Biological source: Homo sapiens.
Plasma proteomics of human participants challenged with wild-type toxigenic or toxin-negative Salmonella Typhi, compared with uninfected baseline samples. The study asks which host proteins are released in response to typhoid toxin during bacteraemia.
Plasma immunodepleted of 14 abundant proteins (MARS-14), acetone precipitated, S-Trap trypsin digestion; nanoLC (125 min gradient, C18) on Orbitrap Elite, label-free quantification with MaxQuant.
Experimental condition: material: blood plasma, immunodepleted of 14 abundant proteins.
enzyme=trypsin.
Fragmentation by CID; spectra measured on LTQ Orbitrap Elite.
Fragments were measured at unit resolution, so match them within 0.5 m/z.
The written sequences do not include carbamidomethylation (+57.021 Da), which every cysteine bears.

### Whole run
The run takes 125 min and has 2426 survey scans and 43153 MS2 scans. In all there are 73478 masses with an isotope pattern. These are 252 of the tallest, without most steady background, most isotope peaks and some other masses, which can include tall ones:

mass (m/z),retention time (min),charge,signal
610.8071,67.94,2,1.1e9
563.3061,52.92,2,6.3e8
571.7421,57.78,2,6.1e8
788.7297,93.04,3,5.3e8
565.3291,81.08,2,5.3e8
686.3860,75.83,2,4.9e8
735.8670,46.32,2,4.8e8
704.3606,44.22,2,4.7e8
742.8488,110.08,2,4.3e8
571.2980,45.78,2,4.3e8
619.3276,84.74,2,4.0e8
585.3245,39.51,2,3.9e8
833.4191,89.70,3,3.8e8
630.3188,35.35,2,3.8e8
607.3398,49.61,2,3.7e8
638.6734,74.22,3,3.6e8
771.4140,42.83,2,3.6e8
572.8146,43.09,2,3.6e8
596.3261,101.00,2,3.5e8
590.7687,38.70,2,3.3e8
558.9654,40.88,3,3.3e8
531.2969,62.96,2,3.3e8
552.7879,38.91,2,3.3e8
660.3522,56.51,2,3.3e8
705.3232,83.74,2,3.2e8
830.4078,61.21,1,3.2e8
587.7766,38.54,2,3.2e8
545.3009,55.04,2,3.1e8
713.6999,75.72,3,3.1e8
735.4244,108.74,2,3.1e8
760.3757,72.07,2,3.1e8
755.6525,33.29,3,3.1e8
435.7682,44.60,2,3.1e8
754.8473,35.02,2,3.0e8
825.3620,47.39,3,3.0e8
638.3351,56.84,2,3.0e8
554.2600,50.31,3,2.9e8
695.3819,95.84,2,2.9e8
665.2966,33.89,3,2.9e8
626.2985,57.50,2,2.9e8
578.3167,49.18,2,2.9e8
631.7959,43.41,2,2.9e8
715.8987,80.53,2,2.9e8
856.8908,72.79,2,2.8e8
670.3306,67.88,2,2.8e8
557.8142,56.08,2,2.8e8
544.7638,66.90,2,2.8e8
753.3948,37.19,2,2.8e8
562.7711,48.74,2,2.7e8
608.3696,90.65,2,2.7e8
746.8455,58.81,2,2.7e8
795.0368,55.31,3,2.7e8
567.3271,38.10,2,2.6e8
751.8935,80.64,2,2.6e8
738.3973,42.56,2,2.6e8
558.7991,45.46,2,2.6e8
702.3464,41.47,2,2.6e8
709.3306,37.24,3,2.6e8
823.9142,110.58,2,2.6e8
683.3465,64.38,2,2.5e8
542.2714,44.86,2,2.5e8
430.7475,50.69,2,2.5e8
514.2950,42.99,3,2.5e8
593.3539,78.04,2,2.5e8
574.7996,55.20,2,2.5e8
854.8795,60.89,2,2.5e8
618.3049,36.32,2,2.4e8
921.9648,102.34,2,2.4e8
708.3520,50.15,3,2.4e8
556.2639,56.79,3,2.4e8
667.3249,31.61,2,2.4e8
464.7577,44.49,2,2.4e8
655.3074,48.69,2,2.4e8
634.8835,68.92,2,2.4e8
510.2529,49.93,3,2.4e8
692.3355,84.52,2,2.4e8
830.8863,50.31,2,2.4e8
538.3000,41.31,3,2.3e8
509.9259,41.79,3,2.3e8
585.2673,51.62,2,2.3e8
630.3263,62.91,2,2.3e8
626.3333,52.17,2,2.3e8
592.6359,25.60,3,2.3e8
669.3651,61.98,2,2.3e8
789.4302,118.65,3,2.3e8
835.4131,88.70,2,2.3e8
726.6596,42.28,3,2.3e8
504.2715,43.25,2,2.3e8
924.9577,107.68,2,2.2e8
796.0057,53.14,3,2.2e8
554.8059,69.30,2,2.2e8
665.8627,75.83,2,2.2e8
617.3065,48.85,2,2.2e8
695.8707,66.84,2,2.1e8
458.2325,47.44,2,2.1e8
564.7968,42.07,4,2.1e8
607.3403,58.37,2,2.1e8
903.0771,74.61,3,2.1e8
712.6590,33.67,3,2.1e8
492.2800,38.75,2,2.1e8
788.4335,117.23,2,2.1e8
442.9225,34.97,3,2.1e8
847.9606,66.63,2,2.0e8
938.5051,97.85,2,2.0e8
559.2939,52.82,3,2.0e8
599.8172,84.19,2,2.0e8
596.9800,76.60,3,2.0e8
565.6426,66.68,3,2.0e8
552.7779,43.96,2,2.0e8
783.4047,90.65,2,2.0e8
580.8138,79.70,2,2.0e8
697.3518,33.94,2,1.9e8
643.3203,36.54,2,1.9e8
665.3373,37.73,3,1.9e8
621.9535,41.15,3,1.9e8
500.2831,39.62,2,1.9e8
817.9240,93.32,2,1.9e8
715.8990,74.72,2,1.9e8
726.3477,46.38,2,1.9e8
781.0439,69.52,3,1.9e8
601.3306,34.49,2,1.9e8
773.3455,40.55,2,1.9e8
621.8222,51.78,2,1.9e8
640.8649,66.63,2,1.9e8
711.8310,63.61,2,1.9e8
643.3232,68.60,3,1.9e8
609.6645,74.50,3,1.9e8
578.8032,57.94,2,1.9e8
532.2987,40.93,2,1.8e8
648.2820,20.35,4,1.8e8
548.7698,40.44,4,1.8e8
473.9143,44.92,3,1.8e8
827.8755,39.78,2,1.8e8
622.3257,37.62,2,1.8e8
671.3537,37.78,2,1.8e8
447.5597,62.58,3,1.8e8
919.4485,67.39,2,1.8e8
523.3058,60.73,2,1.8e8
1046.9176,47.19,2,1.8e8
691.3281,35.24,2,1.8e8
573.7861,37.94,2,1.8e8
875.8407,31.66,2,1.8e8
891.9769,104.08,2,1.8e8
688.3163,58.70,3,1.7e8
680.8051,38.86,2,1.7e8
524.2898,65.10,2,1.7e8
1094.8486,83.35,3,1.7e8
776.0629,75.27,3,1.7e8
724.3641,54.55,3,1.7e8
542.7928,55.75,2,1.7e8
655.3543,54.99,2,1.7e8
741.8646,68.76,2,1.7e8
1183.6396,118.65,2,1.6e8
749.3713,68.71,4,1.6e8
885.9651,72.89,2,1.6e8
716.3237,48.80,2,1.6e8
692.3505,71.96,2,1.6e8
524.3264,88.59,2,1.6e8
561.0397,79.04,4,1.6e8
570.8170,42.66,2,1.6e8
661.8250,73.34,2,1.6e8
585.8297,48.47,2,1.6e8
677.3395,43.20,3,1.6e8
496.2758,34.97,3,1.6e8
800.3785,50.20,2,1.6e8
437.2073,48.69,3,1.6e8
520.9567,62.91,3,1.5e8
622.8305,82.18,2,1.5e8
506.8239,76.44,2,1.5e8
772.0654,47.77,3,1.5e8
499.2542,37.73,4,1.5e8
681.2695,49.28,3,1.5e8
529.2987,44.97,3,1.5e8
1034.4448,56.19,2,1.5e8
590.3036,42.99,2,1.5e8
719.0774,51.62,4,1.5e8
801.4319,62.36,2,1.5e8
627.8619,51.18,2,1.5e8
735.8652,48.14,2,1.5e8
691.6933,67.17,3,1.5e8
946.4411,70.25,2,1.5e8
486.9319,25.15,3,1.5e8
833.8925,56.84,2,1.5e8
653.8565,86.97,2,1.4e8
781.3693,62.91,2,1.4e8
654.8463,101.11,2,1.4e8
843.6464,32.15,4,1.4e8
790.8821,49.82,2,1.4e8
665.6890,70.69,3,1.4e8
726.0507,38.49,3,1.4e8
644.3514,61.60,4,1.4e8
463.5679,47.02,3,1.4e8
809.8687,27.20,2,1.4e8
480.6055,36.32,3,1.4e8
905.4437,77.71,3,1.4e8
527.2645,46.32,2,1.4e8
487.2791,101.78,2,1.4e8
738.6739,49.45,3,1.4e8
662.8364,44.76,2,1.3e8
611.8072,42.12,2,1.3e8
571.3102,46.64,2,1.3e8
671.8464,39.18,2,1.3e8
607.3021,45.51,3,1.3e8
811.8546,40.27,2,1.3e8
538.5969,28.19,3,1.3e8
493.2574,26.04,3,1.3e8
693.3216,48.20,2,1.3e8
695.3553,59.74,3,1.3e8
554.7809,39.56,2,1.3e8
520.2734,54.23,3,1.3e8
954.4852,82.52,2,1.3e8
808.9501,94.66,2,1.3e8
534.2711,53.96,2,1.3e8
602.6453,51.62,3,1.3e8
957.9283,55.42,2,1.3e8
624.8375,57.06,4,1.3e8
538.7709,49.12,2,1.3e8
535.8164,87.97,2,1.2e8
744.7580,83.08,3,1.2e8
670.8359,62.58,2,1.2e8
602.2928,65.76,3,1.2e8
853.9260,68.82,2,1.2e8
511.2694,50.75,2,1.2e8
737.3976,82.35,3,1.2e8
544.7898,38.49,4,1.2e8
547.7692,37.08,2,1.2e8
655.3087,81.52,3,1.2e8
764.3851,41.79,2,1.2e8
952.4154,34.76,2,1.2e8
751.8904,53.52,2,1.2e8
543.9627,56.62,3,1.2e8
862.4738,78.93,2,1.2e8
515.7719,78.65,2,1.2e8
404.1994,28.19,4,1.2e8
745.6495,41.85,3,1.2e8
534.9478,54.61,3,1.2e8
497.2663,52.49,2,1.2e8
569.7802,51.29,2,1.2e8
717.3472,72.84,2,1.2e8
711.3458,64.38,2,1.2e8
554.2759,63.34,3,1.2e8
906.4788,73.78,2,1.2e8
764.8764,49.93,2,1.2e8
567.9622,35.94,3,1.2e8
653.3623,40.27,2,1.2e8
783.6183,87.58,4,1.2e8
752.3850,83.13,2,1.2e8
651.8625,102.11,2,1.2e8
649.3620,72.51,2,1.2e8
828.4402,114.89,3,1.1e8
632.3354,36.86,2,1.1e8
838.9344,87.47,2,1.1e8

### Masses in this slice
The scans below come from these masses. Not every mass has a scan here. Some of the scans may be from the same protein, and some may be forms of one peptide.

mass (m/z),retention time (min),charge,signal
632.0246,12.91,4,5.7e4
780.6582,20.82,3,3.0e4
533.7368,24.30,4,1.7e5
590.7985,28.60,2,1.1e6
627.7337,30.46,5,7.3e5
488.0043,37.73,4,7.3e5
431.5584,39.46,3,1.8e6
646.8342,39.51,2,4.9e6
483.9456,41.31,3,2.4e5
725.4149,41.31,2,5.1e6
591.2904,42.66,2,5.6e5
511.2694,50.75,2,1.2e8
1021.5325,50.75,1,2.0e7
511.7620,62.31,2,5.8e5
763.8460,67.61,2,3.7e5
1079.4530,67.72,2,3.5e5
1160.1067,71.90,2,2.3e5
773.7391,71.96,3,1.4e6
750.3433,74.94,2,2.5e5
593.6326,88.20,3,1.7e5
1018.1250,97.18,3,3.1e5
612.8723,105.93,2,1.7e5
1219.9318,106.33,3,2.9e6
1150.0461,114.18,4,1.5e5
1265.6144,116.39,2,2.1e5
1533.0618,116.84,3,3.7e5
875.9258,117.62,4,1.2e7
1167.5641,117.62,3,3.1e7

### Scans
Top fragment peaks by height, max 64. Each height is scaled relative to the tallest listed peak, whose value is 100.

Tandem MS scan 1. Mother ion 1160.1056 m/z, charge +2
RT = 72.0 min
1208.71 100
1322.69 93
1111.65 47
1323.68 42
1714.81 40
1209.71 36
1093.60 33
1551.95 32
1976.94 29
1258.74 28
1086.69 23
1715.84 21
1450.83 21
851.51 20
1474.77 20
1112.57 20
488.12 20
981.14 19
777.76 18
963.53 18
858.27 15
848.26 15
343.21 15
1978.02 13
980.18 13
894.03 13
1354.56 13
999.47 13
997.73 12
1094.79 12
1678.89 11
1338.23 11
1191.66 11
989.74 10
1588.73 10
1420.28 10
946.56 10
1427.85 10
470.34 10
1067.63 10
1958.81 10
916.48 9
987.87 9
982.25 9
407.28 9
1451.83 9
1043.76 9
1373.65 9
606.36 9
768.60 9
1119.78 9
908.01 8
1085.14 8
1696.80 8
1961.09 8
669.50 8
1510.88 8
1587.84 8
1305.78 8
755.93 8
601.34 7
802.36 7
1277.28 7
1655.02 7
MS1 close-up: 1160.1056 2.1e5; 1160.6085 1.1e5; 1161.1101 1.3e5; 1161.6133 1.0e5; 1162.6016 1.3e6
Identified fragments: y3 +PVK = 343.21; y10 = 1111.65; y11 +P = 1208.71; y12 +N = 1322.69; y13 +K = 1450.83; y14 +T = 1551.95; y15 +Y = 1714.81; y15^2+ = 858.27; y17 +FV = 1961.09; y17^2+ = 981.14; b7 = 768.60; b18 = 1976.94; b8-H2O = 851.51; b10-H2O = 1093.60; y9 or b9 = 997.73; b11-NH3 or y11-NH3 = 1191.66; b10-H2O M+1 = 1094.79; y10 M+1 = 1112.57; y11 M+1 = 1209.71; y12 M+1 = 1323.68; y13 M+1 = 1451.83; y15 M+1 = 1715.84; b18 M+1 = 1978.02
Candidate peptides:
* VSTAFVYTKNPNGYSFSIPVK | 99%

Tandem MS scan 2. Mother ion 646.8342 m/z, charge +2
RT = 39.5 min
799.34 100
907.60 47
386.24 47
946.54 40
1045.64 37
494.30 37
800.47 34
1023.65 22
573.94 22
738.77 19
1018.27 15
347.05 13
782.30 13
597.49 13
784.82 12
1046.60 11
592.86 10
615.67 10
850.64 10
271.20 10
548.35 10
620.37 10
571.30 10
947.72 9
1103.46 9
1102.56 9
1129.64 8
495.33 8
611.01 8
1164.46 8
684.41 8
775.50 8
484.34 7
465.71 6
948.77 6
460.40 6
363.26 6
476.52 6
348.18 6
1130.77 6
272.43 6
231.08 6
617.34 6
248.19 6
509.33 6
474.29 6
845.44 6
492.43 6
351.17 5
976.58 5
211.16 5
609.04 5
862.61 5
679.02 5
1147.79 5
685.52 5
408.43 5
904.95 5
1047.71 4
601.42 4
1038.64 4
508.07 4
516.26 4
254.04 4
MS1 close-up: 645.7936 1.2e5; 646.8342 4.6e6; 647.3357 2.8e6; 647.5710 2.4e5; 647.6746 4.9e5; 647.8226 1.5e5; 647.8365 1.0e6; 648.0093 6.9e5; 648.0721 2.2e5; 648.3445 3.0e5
Identified fragments: y2 +TK = 248.19; y3 +V = 347.05; y4 +F = 494.30; y8 = 907.60; b2 +NR = 271.20; b3 +N[+0.9840] = 386.24; b5 +NA = 571.30; b6 +L = 684.41; b7 +D = 799.34; b8 +F = 946.54; b9 +V = 1045.64; b10^2+ +T = 573.94; y2-NH3 = 231.08; y7-H2O = 775.50; b2-NH3 = 254.04; b7-NH3 = 782.30; b10-NH3 = 1129.64; y4 M+1 = 495.33; b7 M+1 = 800.47; b8 M+1 = 947.72; b9 M+1 = 1046.60; b10-NH3 M+1 = 1130.77
Candidate peptides:
* NRN[+0.9840]NALDFVTK | 90%
* NRNN[+0.9840]ALDFVTK | 5%

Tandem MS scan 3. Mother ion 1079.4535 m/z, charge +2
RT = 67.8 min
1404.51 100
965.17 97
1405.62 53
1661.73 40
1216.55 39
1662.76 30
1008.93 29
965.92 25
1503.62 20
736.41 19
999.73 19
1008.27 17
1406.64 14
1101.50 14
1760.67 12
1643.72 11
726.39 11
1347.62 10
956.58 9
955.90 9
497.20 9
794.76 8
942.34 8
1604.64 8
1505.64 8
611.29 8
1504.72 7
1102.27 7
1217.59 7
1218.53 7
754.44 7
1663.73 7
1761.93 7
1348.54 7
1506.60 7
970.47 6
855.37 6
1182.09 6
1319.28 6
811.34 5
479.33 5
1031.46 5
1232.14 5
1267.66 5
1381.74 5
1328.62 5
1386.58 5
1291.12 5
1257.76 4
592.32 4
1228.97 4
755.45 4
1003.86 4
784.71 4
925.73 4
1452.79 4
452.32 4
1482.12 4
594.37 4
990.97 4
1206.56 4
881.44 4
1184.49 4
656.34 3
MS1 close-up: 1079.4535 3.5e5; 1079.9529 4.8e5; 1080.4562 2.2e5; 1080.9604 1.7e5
Identified fragments: y5 = 611.29; y6 +D = 726.39; y7 +E = 855.37; y8 +D = 970.47; y9 +M = 1101.50; y10 +D = 1216.55; y11 +M = 1347.62; y12 +G = 1404.51; y13 +V = 1503.62; y14 +T = 1604.64; y15 +G = 1661.73; y16 +V = 1760.67; y18^2+ +PA = 965.17; b6 = 497.20; b9 +GTV = 754.44; y5-NH3 = 594.37; y12-H2O = 1386.58; y15-H2O = 1643.72; y18-H2O^2+ = 955.90; y19-H2O^2+ = 999.73; b9-H2O = 736.41; b9 M+1 = 755.45; y10 M+1 = 1217.59; y11 M+1 = 1348.54; y12 M+1 = 1405.62; y13 M+1 = 1504.72
Candidate peptides:
* AASPAVGTVGMDMDEDDDFSK | 99%

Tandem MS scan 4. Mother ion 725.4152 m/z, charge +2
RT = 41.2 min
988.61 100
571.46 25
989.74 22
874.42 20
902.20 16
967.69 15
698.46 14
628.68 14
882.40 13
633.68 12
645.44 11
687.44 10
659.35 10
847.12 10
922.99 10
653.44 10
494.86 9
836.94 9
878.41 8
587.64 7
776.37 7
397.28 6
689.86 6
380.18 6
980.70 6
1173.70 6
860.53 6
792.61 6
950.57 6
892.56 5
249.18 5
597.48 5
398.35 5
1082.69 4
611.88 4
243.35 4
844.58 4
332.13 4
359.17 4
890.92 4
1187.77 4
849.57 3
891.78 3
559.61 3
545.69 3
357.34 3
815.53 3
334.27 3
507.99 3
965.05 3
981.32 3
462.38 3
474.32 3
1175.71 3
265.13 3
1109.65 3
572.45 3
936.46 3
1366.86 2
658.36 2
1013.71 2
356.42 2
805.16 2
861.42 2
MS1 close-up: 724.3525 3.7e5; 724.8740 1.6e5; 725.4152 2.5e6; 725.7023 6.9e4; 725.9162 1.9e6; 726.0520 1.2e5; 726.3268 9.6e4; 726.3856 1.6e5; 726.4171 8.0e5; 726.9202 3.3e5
Identified fragments: y7 = 792.61; y9 +PV = 988.61; y9^2+ = 494.86; y11 +GK = 1173.70; b3 +IYG = 334.27; b4 +K = 462.38; b6 +PV = 658.36; b10 = 1013.71; y8-NH3 = 874.42; a2 = 249.18; a8 = 815.53; y9 M+1 = 989.74
Candidate peptides:
* IYGKPVQGVAYVR | 99%

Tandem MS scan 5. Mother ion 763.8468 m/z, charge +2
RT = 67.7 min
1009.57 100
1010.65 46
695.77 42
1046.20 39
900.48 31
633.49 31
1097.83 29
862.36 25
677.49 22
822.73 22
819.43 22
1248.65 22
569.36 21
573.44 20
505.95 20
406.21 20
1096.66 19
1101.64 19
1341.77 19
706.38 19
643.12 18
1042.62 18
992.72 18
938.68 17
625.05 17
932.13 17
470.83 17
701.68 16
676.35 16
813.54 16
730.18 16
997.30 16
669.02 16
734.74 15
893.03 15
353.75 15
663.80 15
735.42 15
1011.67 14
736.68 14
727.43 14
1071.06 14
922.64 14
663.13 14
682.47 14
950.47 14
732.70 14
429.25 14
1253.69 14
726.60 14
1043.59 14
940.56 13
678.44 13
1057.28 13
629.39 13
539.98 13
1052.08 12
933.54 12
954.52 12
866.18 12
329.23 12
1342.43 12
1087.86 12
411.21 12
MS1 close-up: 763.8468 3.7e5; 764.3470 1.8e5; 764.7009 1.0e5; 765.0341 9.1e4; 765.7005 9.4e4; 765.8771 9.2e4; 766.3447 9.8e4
Identified fragments: y4 = 406.21; y5 +Y = 569.36; y6 +L = 682.47; y7 +M = 813.54; y8 +S = 900.48; y10 +NS = 1101.64; y11 +F = 1248.65; y11^2+ = 625.05
Candidate peptides:
* YDFNSSMLYSTAK | 90%

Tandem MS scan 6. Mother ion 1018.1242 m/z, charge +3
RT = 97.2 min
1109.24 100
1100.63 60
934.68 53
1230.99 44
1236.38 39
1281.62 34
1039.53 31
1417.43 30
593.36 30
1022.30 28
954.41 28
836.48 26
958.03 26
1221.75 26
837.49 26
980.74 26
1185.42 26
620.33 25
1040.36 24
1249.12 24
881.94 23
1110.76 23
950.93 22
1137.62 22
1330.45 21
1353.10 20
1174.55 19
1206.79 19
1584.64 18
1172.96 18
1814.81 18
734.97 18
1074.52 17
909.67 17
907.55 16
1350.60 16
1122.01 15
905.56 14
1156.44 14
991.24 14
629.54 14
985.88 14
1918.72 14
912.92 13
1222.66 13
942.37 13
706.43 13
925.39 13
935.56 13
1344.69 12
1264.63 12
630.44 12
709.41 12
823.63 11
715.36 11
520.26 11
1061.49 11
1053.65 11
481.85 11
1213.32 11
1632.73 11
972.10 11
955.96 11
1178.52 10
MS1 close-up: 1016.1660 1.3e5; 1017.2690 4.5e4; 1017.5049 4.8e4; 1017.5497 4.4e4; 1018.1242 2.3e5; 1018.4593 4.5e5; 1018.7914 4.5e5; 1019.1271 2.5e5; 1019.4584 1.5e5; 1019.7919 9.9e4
Identified fragments: y9 = 836.48; y15 = 1584.64; y17 +ET = 1814.81; b7 = 706.43; b10 +MAM = 1039.53; b10^2+ = 520.26; b14^2+ = 734.97; b18^2+ = 934.68; b20^2+ +YW = 1109.24; b21^2+ +G = 1137.62; b23^2+ +SV = 1230.99; b26^2+ +TGS = 1353.10; b27^2+ +Q = 1417.43; b13-NH3 = 1350.60; y6 or b6 = 593.36; b10 M+1 = 1040.36
Candidate peptides:
* GVAHNNLMAMAQETGDNLYWGSVTGSQSN | 99%

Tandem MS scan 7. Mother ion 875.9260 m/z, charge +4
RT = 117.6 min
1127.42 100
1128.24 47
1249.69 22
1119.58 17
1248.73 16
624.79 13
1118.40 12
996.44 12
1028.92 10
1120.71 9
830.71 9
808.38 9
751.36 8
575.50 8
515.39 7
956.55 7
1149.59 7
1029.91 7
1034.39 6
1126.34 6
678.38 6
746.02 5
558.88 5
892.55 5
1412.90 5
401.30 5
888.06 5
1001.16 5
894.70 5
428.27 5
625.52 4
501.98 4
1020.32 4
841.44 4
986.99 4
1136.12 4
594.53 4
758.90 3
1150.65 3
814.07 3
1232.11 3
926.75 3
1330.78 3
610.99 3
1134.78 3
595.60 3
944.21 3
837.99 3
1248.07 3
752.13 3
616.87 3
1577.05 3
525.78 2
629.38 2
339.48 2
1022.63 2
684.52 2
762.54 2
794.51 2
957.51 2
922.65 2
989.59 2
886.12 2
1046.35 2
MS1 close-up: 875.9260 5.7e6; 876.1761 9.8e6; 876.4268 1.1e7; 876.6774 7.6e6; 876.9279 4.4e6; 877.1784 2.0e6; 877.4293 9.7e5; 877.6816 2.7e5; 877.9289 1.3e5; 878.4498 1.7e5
Identified fragments: y3 +PER = 401.30; y4 +N = 515.39; y5 +Y = 678.38; y6 +Y = 841.44; y7 +D = 956.55; y8 +Y = 1119.58; y9^2+ +L = 616.87; y14^2+ = 830.71; y15^2+ +Q = 894.70; y16^2+ +V = 944.21; y18^2+ +GL = 1028.92; y20^2+ +PV = 1127.42; b8 = 892.55; b10 +QE = 1149.59; b11 +V = 1248.73; b11^2+ = 624.79; b15^2+ = 808.38; b25^2+ = 1330.78; y20-H2O^2+ = 1118.40; b4-H2O = 428.27; y7 M+1 = 957.51; y8 M+1 = 1120.71; b10 M+1 = 1150.65
Candidate peptides:
* ECVGFEAVQEVPVGLVQPASATLYDYYNPER | 99%

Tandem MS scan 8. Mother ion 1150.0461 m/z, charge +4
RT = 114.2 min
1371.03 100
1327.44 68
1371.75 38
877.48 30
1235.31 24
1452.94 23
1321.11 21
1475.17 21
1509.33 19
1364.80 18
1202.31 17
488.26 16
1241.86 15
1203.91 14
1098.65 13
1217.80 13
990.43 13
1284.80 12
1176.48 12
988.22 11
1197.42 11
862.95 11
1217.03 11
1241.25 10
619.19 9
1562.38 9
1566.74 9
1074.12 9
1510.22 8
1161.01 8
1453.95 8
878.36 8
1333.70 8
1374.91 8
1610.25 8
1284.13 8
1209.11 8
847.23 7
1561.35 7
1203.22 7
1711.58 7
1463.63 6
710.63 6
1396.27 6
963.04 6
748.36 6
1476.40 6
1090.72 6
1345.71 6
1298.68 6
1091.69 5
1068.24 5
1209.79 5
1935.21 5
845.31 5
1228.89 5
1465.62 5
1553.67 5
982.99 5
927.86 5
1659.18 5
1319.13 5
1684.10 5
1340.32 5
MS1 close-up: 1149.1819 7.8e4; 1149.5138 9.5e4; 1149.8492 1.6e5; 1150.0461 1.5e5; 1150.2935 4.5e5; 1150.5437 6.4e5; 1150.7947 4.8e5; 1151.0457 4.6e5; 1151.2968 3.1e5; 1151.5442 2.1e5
Identified fragments: y4 = 488.26; y5 +M = 619.19; y6 +E = 748.36; y8 +IE = 990.43; y9 +W = 1176.48; b22^2+ = 1202.31; b25^2+ +PQY = 1396.27; b26^2+ +L = 1452.94; b27^2+ +L = 1509.33; b28^2+ +D = 1566.74; b29^2+ +S = 1610.25; b29^3+ = 1074.12; b23-H2O^2+ = 1241.86; y7 or y22^3+ = 877.48
Candidate peptides:
* LEPGKEYLIMGLDGATYDLEGHPQYLLDSNSWIEEMPSER isolated at M+1 | 70%
* LEPGKEYLIMGLDGATYDLEGHPQYLLDSN[+0.9840]SWIEEMPSER | 20%

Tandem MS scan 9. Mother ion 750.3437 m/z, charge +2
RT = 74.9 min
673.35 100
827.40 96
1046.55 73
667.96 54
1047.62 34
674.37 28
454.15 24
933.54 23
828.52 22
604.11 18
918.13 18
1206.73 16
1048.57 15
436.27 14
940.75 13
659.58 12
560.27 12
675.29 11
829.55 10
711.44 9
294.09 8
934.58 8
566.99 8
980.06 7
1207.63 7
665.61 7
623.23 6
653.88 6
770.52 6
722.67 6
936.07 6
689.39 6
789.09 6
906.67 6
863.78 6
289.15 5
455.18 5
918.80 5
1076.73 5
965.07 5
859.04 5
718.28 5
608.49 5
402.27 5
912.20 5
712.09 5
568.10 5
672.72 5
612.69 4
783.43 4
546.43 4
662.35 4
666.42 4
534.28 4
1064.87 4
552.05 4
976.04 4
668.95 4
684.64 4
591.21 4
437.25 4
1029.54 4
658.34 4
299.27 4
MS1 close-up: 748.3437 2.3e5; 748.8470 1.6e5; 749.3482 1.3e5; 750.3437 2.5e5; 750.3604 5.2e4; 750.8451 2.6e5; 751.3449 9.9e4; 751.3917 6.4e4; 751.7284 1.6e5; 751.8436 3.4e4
Identified fragments: y2 +QF = 294.09; y3 +C = 454.15; y6 +PYI = 827.40; y7 +L = 940.75; b4 = 560.27; b5 +L = 673.35; b6 +P = 770.52; b7 +Y = 933.54; b8 +I = 1046.55; b9 +C = 1206.73; b9^2+ = 604.11; b10^2+ +Q = 667.96; y3-H2O = 436.27; b2-H2O = 299.27; b8-NH3 = 1029.54; a2 = 289.15; y3 M+1 = 455.18; b5 M+1 = 674.37; y6 M+1 = 828.52; b7 M+1 = 934.58; b8 M+1 = 1047.62; b9 M+1 = 1207.63
Candidate peptides:
* CRDQLPYICQF | 99%

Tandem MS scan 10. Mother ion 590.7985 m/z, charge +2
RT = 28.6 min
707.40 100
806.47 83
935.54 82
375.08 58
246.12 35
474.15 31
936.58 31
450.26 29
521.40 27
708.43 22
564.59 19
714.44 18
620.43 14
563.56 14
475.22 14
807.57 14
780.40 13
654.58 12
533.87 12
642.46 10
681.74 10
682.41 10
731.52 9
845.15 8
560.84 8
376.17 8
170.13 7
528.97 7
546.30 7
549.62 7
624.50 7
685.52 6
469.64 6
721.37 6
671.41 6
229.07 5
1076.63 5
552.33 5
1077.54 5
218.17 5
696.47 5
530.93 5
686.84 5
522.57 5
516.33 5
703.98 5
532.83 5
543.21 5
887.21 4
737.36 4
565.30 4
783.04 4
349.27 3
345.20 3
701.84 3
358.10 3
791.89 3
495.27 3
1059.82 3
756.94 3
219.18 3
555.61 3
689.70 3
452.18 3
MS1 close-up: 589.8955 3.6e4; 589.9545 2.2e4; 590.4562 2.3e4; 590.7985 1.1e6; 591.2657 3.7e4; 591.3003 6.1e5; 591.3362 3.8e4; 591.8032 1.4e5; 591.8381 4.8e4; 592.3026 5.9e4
Identified fragments: y3 +TTK = 349.27; y4 +T = 450.26; y5 +A = 521.40; y6 +V = 620.43; y7 +S = 707.40; y8 +V = 806.47; y9 +E = 935.54; y10^2+ +M = 533.87; b2 +NM = 246.12; b3 +E = 375.08; b4 +V = 474.15; b7 +SVA = 731.52; b2-NH3 = 229.07; b3-NH3 = 358.10; b5-H2O = 543.21; b6-H2O = 642.46; b7-NH3 = 714.44; a2 = 218.17; b3 M+1 = 376.17; b4 M+1 = 475.22; y5 M+1 = 522.57; y7 M+1 = 708.43; y8 M+1 = 807.57; y9 M+1 = 936.58
Candidate peptides:
* NMEVSVATTTK | 99%

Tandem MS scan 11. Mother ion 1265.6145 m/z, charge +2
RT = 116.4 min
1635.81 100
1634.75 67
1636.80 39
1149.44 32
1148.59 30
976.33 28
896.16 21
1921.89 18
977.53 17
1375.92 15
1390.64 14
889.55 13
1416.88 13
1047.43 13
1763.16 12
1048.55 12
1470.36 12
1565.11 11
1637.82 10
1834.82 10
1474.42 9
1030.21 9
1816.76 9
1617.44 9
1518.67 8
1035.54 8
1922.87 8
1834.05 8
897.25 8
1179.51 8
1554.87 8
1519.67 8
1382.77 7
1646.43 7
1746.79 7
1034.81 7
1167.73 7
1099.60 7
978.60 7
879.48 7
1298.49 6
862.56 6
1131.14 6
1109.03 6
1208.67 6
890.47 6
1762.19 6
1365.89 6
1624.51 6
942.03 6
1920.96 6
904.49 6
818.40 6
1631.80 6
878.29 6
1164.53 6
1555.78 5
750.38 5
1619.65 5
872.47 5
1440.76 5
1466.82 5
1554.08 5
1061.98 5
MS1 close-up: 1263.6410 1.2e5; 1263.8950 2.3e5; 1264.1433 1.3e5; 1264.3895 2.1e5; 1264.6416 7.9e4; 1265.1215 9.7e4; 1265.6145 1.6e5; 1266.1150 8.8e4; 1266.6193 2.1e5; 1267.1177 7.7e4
Identified fragments: y8 = 889.55; y10 +AS = 1047.43; y11 +T = 1148.59; y13 +EI = 1390.64; y15 +PF = 1634.75; y17 +AQ[+0.9840] = 1834.82; y18 +S = 1921.89; y22^2+ = 1208.67; y16-NH3 = 1746.79; y17-H2O = 1816.76; b7-NH3 = 750.38; b8-H2O = 878.29; b8-NH3 = 879.48; y9 or b9-NH3 = 976.33; y8 M+1 = 890.47; y18 M+1 = 1922.87
Candidate peptides:
* NSLFFSAQ[+0.9840]PFEITASTNNEGNLK | 40%
* N[+0.9840]SLFFSAQPFEITASTNNEGNLK | 25%
* anything else | 35%

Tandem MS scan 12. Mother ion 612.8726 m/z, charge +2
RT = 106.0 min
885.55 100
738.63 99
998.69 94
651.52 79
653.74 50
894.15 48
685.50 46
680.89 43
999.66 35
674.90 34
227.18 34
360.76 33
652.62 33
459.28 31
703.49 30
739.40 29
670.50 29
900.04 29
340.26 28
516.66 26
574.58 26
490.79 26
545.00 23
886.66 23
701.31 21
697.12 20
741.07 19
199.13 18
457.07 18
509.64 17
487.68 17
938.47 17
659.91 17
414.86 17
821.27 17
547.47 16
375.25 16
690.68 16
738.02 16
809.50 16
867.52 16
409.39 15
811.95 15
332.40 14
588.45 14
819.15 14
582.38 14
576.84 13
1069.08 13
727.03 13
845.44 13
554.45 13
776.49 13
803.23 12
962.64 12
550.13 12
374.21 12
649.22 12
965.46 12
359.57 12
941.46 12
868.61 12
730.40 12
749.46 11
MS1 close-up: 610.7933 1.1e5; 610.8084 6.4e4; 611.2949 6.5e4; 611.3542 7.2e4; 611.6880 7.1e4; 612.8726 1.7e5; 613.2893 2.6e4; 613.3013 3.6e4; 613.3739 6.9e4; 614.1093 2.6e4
Identified fragments: y5 = 554.45; y6 +P = 651.52; y7 +S = 738.63; y8 +F = 885.55; y9 +L = 998.69; b2 +LL = 227.18; b3 +L = 340.26; b5 +FS = 574.58; y6 M+1 = 652.62; y8 M+1 = 886.66; y9 M+1 = 999.66
Candidate peptides:
* LLLFSPSVVHL | 99%

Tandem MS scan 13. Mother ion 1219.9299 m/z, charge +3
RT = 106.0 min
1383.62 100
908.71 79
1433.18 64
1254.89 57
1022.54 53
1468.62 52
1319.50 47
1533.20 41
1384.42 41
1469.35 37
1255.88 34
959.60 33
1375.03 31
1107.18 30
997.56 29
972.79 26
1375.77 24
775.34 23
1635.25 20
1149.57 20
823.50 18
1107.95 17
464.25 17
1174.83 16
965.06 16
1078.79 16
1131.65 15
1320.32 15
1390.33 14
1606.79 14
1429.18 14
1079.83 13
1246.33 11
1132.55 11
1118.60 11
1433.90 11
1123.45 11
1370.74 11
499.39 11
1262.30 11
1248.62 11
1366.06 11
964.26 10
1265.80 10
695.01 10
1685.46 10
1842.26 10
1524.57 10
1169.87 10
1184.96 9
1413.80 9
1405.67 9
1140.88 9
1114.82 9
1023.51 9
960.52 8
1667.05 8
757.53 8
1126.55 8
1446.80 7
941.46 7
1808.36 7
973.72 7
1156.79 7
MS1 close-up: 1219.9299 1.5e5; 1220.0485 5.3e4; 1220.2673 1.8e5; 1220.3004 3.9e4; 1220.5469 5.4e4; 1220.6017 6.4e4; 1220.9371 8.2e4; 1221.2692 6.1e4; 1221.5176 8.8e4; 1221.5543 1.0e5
Identified fragments: y16^2+ = 972.79; y17^2+ +V = 1022.54; y20^2+ +VGL = 1156.79; y22^2+ +VP = 1254.89; y23^2+ +E = 1319.50; y24^2+ +Q = 1383.62; y25^2+ +V = 1433.18; y26^2+ +A = 1468.62; y27^2+ +E = 1533.20; y28^2+ +F = 1606.79; y29^2+ +G = 1635.25; b10 = 1149.57; b11 +V = 1248.62; y22-H2O^2+ = 1246.33; b7-H2O = 775.34
Candidate peptides:
* ECVGFEAVQEVPVGLVQPASATLYDYYN[+0.9840]PERR | 45%
* ECVGFEAVQEVPVGLVQ[+0.9840]PASATLYDYYNPERR | 40%
* anything else | 15%

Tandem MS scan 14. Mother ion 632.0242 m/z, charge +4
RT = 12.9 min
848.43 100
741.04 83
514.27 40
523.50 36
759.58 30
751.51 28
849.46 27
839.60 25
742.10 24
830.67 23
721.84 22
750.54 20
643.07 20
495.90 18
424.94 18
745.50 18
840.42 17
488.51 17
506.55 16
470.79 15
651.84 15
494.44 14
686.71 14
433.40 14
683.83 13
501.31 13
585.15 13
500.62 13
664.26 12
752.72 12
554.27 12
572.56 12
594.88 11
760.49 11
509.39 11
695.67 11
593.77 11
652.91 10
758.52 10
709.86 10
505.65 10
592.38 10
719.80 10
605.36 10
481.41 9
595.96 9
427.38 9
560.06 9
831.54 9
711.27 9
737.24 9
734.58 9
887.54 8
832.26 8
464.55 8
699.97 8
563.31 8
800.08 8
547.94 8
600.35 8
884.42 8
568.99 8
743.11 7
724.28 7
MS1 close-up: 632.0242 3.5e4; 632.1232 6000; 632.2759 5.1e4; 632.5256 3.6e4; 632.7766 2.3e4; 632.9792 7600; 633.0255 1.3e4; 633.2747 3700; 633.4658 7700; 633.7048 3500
Identified fragments: y5 = 664.26; y7 +PS = 848.43; y9^2+ +QC = 568.99; y12^2+ +PCS = 741.04; y15^2+ +EGT = 884.42; b6 = 758.52; b7 +E = 887.54; b9^2+ +GT = 523.50; b11^2+ +PC = 651.84; b13^2+ +SQ = 759.58; b14^2+ +C = 839.60; y7 M+1 = 849.46
Candidate peptides:
* [+27.9949]-GKRPYQEGTPCSQCPSGYHCK | 85%
* anything else | 15%

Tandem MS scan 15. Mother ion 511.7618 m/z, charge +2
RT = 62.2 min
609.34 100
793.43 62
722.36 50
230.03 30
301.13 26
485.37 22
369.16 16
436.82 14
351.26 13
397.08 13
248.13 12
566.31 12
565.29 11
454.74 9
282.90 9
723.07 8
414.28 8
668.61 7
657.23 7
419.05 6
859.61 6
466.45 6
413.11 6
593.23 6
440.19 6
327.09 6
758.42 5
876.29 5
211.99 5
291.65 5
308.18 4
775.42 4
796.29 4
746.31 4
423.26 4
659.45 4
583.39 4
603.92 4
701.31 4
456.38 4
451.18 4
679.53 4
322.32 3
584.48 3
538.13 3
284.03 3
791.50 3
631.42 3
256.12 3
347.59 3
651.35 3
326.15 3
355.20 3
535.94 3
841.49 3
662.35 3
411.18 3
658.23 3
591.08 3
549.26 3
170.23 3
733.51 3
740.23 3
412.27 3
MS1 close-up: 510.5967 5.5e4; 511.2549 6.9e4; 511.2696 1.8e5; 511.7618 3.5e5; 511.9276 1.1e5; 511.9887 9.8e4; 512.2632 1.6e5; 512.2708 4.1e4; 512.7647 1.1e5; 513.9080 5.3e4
Relative to scan 2, the neutral mass is about 270.14 Da lighter. Recurring here: scan 2's y2. Moved by the same mass: scan 2's b5 to 301.13 (b3 here), b6 to 414.28 (b4 here).
Identified fragments: y2 +TK = 248.13; y5 +DFV = 609.34; y6 +L = 722.36; y7 +A = 793.43; y8^2+ +N[+0.9840] = 454.74; b2 +NN[+0.9840] = 230.03; b3 +A = 301.13; b4 +L = 414.28; b2-H2O = 211.99; b7-NH3 = 758.42; b4-NH3 or y7^2+ = 397.08
Candidate peptides:
* NN[+0.9840]ALDFVTK | 65%
* N[+0.9840]NALDFVTK | 35%

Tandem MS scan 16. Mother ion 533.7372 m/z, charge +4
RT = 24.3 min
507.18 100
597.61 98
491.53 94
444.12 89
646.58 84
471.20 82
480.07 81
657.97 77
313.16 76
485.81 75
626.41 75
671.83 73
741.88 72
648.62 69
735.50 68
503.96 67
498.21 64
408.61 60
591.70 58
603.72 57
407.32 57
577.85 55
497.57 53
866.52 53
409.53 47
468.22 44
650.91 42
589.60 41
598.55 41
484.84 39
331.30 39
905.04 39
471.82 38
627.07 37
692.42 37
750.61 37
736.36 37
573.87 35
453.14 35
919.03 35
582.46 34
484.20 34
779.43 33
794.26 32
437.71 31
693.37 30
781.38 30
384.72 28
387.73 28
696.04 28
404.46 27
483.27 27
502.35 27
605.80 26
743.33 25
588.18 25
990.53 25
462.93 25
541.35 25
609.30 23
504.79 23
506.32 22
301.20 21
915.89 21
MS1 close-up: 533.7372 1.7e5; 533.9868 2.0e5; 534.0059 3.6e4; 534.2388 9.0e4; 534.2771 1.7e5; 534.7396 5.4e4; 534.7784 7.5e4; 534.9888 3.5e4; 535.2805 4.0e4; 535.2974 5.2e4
Identified fragments: no ion series assigned
Candidate peptides: no peptide assigned

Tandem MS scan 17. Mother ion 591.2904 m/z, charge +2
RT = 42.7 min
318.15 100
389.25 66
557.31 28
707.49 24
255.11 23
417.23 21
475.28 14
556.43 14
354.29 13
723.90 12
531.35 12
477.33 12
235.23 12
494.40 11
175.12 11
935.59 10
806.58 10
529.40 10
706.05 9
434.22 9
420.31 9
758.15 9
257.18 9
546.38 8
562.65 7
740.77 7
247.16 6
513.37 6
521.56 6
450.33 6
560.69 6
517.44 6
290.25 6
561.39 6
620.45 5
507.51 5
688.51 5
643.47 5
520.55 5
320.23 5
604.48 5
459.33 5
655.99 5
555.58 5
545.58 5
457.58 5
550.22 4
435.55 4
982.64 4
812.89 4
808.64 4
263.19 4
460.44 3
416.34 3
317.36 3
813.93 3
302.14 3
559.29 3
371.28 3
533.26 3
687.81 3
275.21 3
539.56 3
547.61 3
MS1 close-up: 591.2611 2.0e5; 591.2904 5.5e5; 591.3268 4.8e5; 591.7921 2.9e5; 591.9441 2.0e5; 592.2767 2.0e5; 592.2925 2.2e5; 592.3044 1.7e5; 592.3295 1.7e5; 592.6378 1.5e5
Against scan 10, this peptide measures about 0.98 Da heavier. Shared peaks include that scan's y4, y6, y7, y8 and y9.
Identified fragments: y4 = 450.33; y6 +VA = 620.45; y7 +S = 707.49; y7^2+ = 354.29; y8 +V = 806.58; y9 +E = 935.59; b2 +N[+0.9840]M = 247.16; b4 +EV = 475.28
Candidate peptides:
* N[+0.9840]MEVSVATTTK | 80%
* anything else | 20%

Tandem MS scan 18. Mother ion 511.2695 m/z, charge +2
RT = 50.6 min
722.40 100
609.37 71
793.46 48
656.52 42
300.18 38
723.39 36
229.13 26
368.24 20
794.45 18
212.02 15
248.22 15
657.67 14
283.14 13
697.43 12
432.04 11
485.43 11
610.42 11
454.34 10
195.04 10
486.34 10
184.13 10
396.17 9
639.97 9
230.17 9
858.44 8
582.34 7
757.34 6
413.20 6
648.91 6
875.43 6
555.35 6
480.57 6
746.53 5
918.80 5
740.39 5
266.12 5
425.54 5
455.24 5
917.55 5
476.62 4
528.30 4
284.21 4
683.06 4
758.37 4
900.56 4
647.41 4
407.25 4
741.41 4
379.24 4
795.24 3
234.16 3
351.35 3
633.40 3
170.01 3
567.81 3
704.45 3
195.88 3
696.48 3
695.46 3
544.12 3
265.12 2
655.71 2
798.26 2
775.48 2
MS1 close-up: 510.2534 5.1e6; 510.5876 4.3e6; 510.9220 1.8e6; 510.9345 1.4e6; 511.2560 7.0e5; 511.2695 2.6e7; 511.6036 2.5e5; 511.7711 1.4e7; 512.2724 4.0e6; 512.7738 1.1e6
Relative to scan 2, this peptide measures about 271.13 Da lighter. The peaks in common include that scan's y2. Shifted by that mass: scan 2's b5 to 300.18 (b3 here), b6 to 413.20 (b4 here), b7 to 528.30 (b5 here).
Identified fragments: y2 +TK = 248.22; y5 +DFV = 609.37; y6 +L = 722.40; y7 +A = 793.46; y8^2+ +N = 454.34; b2 +NN = 229.13; b3 +A = 300.18; b4 +L = 413.20; b5 +D = 528.30; b8 +FVT = 875.43; y6-H2O = 704.45; y7-H2O = 775.48; b2-NH3 = 212.02; b3-NH3 = 283.14; b4-NH3 = 396.17; b7-NH3 = 757.34; b8-NH3 = 858.44; y5 M+1 = 610.42; y6 M+1 = 723.39; b7-NH3 M+1 = 758.37; y7 M+1 = 794.45
Candidate peptides:
* NNALDFVTK | 99%

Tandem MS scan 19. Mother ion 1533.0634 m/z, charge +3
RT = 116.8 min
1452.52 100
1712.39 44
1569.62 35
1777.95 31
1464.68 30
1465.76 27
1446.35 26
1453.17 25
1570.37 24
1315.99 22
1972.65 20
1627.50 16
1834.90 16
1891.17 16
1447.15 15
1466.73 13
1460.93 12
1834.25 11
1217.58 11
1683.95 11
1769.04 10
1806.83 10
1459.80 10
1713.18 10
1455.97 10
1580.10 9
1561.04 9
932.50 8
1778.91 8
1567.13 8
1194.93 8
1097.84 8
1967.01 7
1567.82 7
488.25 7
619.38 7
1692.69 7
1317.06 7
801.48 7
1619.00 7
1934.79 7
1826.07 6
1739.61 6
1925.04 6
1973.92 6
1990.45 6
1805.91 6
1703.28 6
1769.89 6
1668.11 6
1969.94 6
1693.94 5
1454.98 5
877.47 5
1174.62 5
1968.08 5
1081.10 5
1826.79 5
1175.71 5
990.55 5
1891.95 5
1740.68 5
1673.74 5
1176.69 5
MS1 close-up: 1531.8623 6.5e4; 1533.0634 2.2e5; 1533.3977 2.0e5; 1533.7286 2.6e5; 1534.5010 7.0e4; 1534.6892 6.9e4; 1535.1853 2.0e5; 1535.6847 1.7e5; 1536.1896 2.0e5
Identified fragments: y4 = 488.25; y5 +M = 619.38; y7 +EE = 877.47; y8 +I = 990.55; y12 = 1464.68; y14 +LD = 1692.69; y15 +L = 1805.91; y20^2+ = 1194.93; y22^2+ +LE = 1315.99; y27^2+ = 1569.62; y28^2+ +D = 1627.50; y29^2+ +L = 1683.95; y30^2+ +G = 1712.39; y31^2+ +M = 1777.95; y32^2+ +I = 1834.25; y33^2+ +L = 1891.17; y34^2+ +Y = 1972.65; y38^3+ = 1452.52; b10 = 1174.62; b13 +GLD = 1459.80; b18 = 1967.01; b26^2+ = 1453.17; b28^2+ +LD = 1567.13; b30^2+ +SN = 1668.11; y31-H2O^2+ = 1769.04; y24-H2O^2+ or y38-H2O^3+ = 1446.35; y27-H2O^2+ or y27-NH3^2+ = 1561.04; y12 M+1 = 1465.76; b18 M+1 = 1968.08
Candidate peptides:
* LEPGKEYLIMGLDGATYDLEGHPQ[+0.9840]YLLDSNSWIEEMPSER | 45%
* LEPGKEYLIMGLDGATYDLEGHPQYLLDSN[+0.9840]SWIEEMPSER | 15%
* anything else | 40%

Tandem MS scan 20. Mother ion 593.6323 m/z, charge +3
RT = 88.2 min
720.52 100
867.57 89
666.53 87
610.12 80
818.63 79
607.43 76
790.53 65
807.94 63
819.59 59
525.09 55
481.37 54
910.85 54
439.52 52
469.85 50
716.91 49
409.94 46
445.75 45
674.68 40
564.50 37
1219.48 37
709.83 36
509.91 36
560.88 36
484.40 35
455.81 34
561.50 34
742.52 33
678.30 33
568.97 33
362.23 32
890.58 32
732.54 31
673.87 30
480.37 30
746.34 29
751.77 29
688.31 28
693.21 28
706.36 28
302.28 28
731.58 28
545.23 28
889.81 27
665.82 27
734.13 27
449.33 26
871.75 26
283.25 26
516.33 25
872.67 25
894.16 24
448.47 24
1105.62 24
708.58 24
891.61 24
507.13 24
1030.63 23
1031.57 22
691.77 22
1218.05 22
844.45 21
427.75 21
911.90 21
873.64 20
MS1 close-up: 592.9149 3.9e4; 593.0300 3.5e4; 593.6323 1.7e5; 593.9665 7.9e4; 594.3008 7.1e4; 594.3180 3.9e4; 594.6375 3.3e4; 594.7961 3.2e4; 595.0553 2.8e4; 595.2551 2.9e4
Identified fragments: y4 = 448.47; y5 +L = 561.50; y7 +GL = 731.58; y8 +S = 818.63; y8^2+ = 409.94; y9 +A = 889.81; b7 = 890.58; b9^2+ +AS = 525.09; b10 +G = 1105.62; b12^2+ +LL = 666.53; b13^2+ +T = 716.91; y12^2+ or b11^2+ = 610.12; y6 or y13^2+ = 674.68
Candidate peptides:
* VNW[+31.9898]EEEAASGLLTSLK | 80%
* anything else | 20%

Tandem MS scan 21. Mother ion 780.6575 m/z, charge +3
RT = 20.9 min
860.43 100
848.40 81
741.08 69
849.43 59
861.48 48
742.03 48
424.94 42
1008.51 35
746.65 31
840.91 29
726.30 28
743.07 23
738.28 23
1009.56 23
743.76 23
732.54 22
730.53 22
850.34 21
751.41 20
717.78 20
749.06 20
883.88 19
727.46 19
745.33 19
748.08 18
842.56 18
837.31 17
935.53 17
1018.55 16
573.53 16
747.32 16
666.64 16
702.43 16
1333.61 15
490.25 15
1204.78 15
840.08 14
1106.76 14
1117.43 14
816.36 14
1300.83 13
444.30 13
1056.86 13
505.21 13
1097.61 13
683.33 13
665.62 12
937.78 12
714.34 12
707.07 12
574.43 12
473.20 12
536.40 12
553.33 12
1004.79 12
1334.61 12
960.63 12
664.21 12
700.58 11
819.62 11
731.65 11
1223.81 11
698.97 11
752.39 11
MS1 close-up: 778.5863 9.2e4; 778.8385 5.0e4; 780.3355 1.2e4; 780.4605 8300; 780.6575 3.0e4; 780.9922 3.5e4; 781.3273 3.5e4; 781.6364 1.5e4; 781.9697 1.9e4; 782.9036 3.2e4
Relative to scan 14, the neutral mass is about 185.12 Da lighter. Shared peaks include scan 14's y5, y7 and y12^2+. Shifted by that mass, divided by the ion's charge: that scan's b7 to 702.43 (b5 here), b14^2+ to 746.65 (b12^2+ here).
Identified fragments: y3 +HCK = 444.30; y5 +GY = 664.21; y6 +S = 751.41; y7 +P = 848.40; y7^2+ = 424.94; y8 +C = 1008.51; y12^2+ = 741.08; b5 = 702.43; b7 +GT = 860.43; b9 +PC = 1117.43; b12^2+ +SQC = 746.65; b18^2+ = 1097.61; y6 M+1 = 752.39; b7 M+1 = 861.48; y8 M+1 = 1009.56
Candidate peptides:
* [+27.9949]-RPYQEGTPCSQCPSGYHCK | 80%
* anything else | 20%

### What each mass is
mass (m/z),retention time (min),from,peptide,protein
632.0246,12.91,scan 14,[+27.9949]-GKRPYQEGTPCSQCPSGYHCK,PI16
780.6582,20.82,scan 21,[+27.9949]-RPYQEGTPCSQCPSGYHCK (uncertain),"PI16, if the peptide is right"
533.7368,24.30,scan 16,unknown,-
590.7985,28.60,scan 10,NMEVSVATTTK,APOB
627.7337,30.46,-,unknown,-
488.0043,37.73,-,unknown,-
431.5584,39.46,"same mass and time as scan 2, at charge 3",NRN[+0.9840]NALDFVTK (site uncertain),APOB
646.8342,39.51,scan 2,NRN[+0.9840]NALDFVTK (site uncertain),APOB
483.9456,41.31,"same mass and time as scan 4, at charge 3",IYGKPVQGVAYVR,C4B (or a close relative)
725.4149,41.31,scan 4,IYGKPVQGVAYVR,C4B (or a close relative)
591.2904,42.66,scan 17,N[+0.9840]MEVSVATTTK (uncertain),"APOB, if the peptide is right"
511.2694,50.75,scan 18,NNALDFVTK,APOB
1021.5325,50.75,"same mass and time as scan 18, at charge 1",NNALDFVTK,APOB
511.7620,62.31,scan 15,NN[+0.9840]ALDFVTK (site uncertain),APOB
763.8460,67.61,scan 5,YDFNSSMLYSTAK,APOB
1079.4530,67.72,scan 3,AASPAVGTVGMDMDEDDDFSK,APOB
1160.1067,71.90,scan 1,VSTAFVYTKNPNGYSFSIPVK,APOB
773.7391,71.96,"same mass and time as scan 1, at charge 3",VSTAFVYTKNPNGYSFSIPVK,APOB
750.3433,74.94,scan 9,CRDQLPYICQF,CLEC3B
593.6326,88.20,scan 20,VNW[+31.9898]EEEAASGLLTSLK (uncertain),"APOB, if the peptide is right"
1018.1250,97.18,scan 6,GVAHNNLMAMAQETGDNLYWGSVTGSQSN,C4B (or a close relative)
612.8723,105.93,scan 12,LLLFSPSVVHL,C4B (or a close relative)
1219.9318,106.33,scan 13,ECVGFEAVQEVPVGLVQPASATLYDYYN[+0.9840]PERR (site uncertain),C4B (or a close relative)
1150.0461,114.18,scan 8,LEPGKEYLIMGLDGATYDLEGHPQYLLDSNSWIEEMPSER isolated at M+1 (uncertain),C4B (or a close relative)
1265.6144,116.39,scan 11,NSLFFSAQ[+0.9840]PFEITASTNNEGNLK (only a guess),"APOB, if the peptide is right"
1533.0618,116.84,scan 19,LEPGKEYLIMGLDGATYDLEGHPQ[+0.9840]YLLDSNSWIEEMPSER (only a guess),"C4B (or a close relative), if the peptide is right"
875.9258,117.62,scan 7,ECVGFEAVQEVPVGLVQPASATLYDYYNPER,C4B (or a close relative)
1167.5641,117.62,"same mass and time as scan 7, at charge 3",ECVGFEAVQEVPVGLVQPASATLYDYYNPER,C4B (or a close relative)

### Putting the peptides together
- Scans 1, 2, 3, 5, 10, 15 and 18: 6 peptides of Apolipoprotein B-100 (APOB, P04114). These scans cover residues 3211-3221, 3420-3430, 3462-3474, 3704-3724 and 4001-4021 of its 4563 residues. Scans 11, 17 and 20 may belong here too.
- Scans 4, 6, 7, 8, 12 and 13: 6 peptides of Complement C4-B (C4B, P0C0L5). These scans cover residues 23-33, 271-283, 1211-1239, 1534-1565 and 1677-1716 of its 1744 residues. Each could also come from a close relative. Scan 19 may belong here too.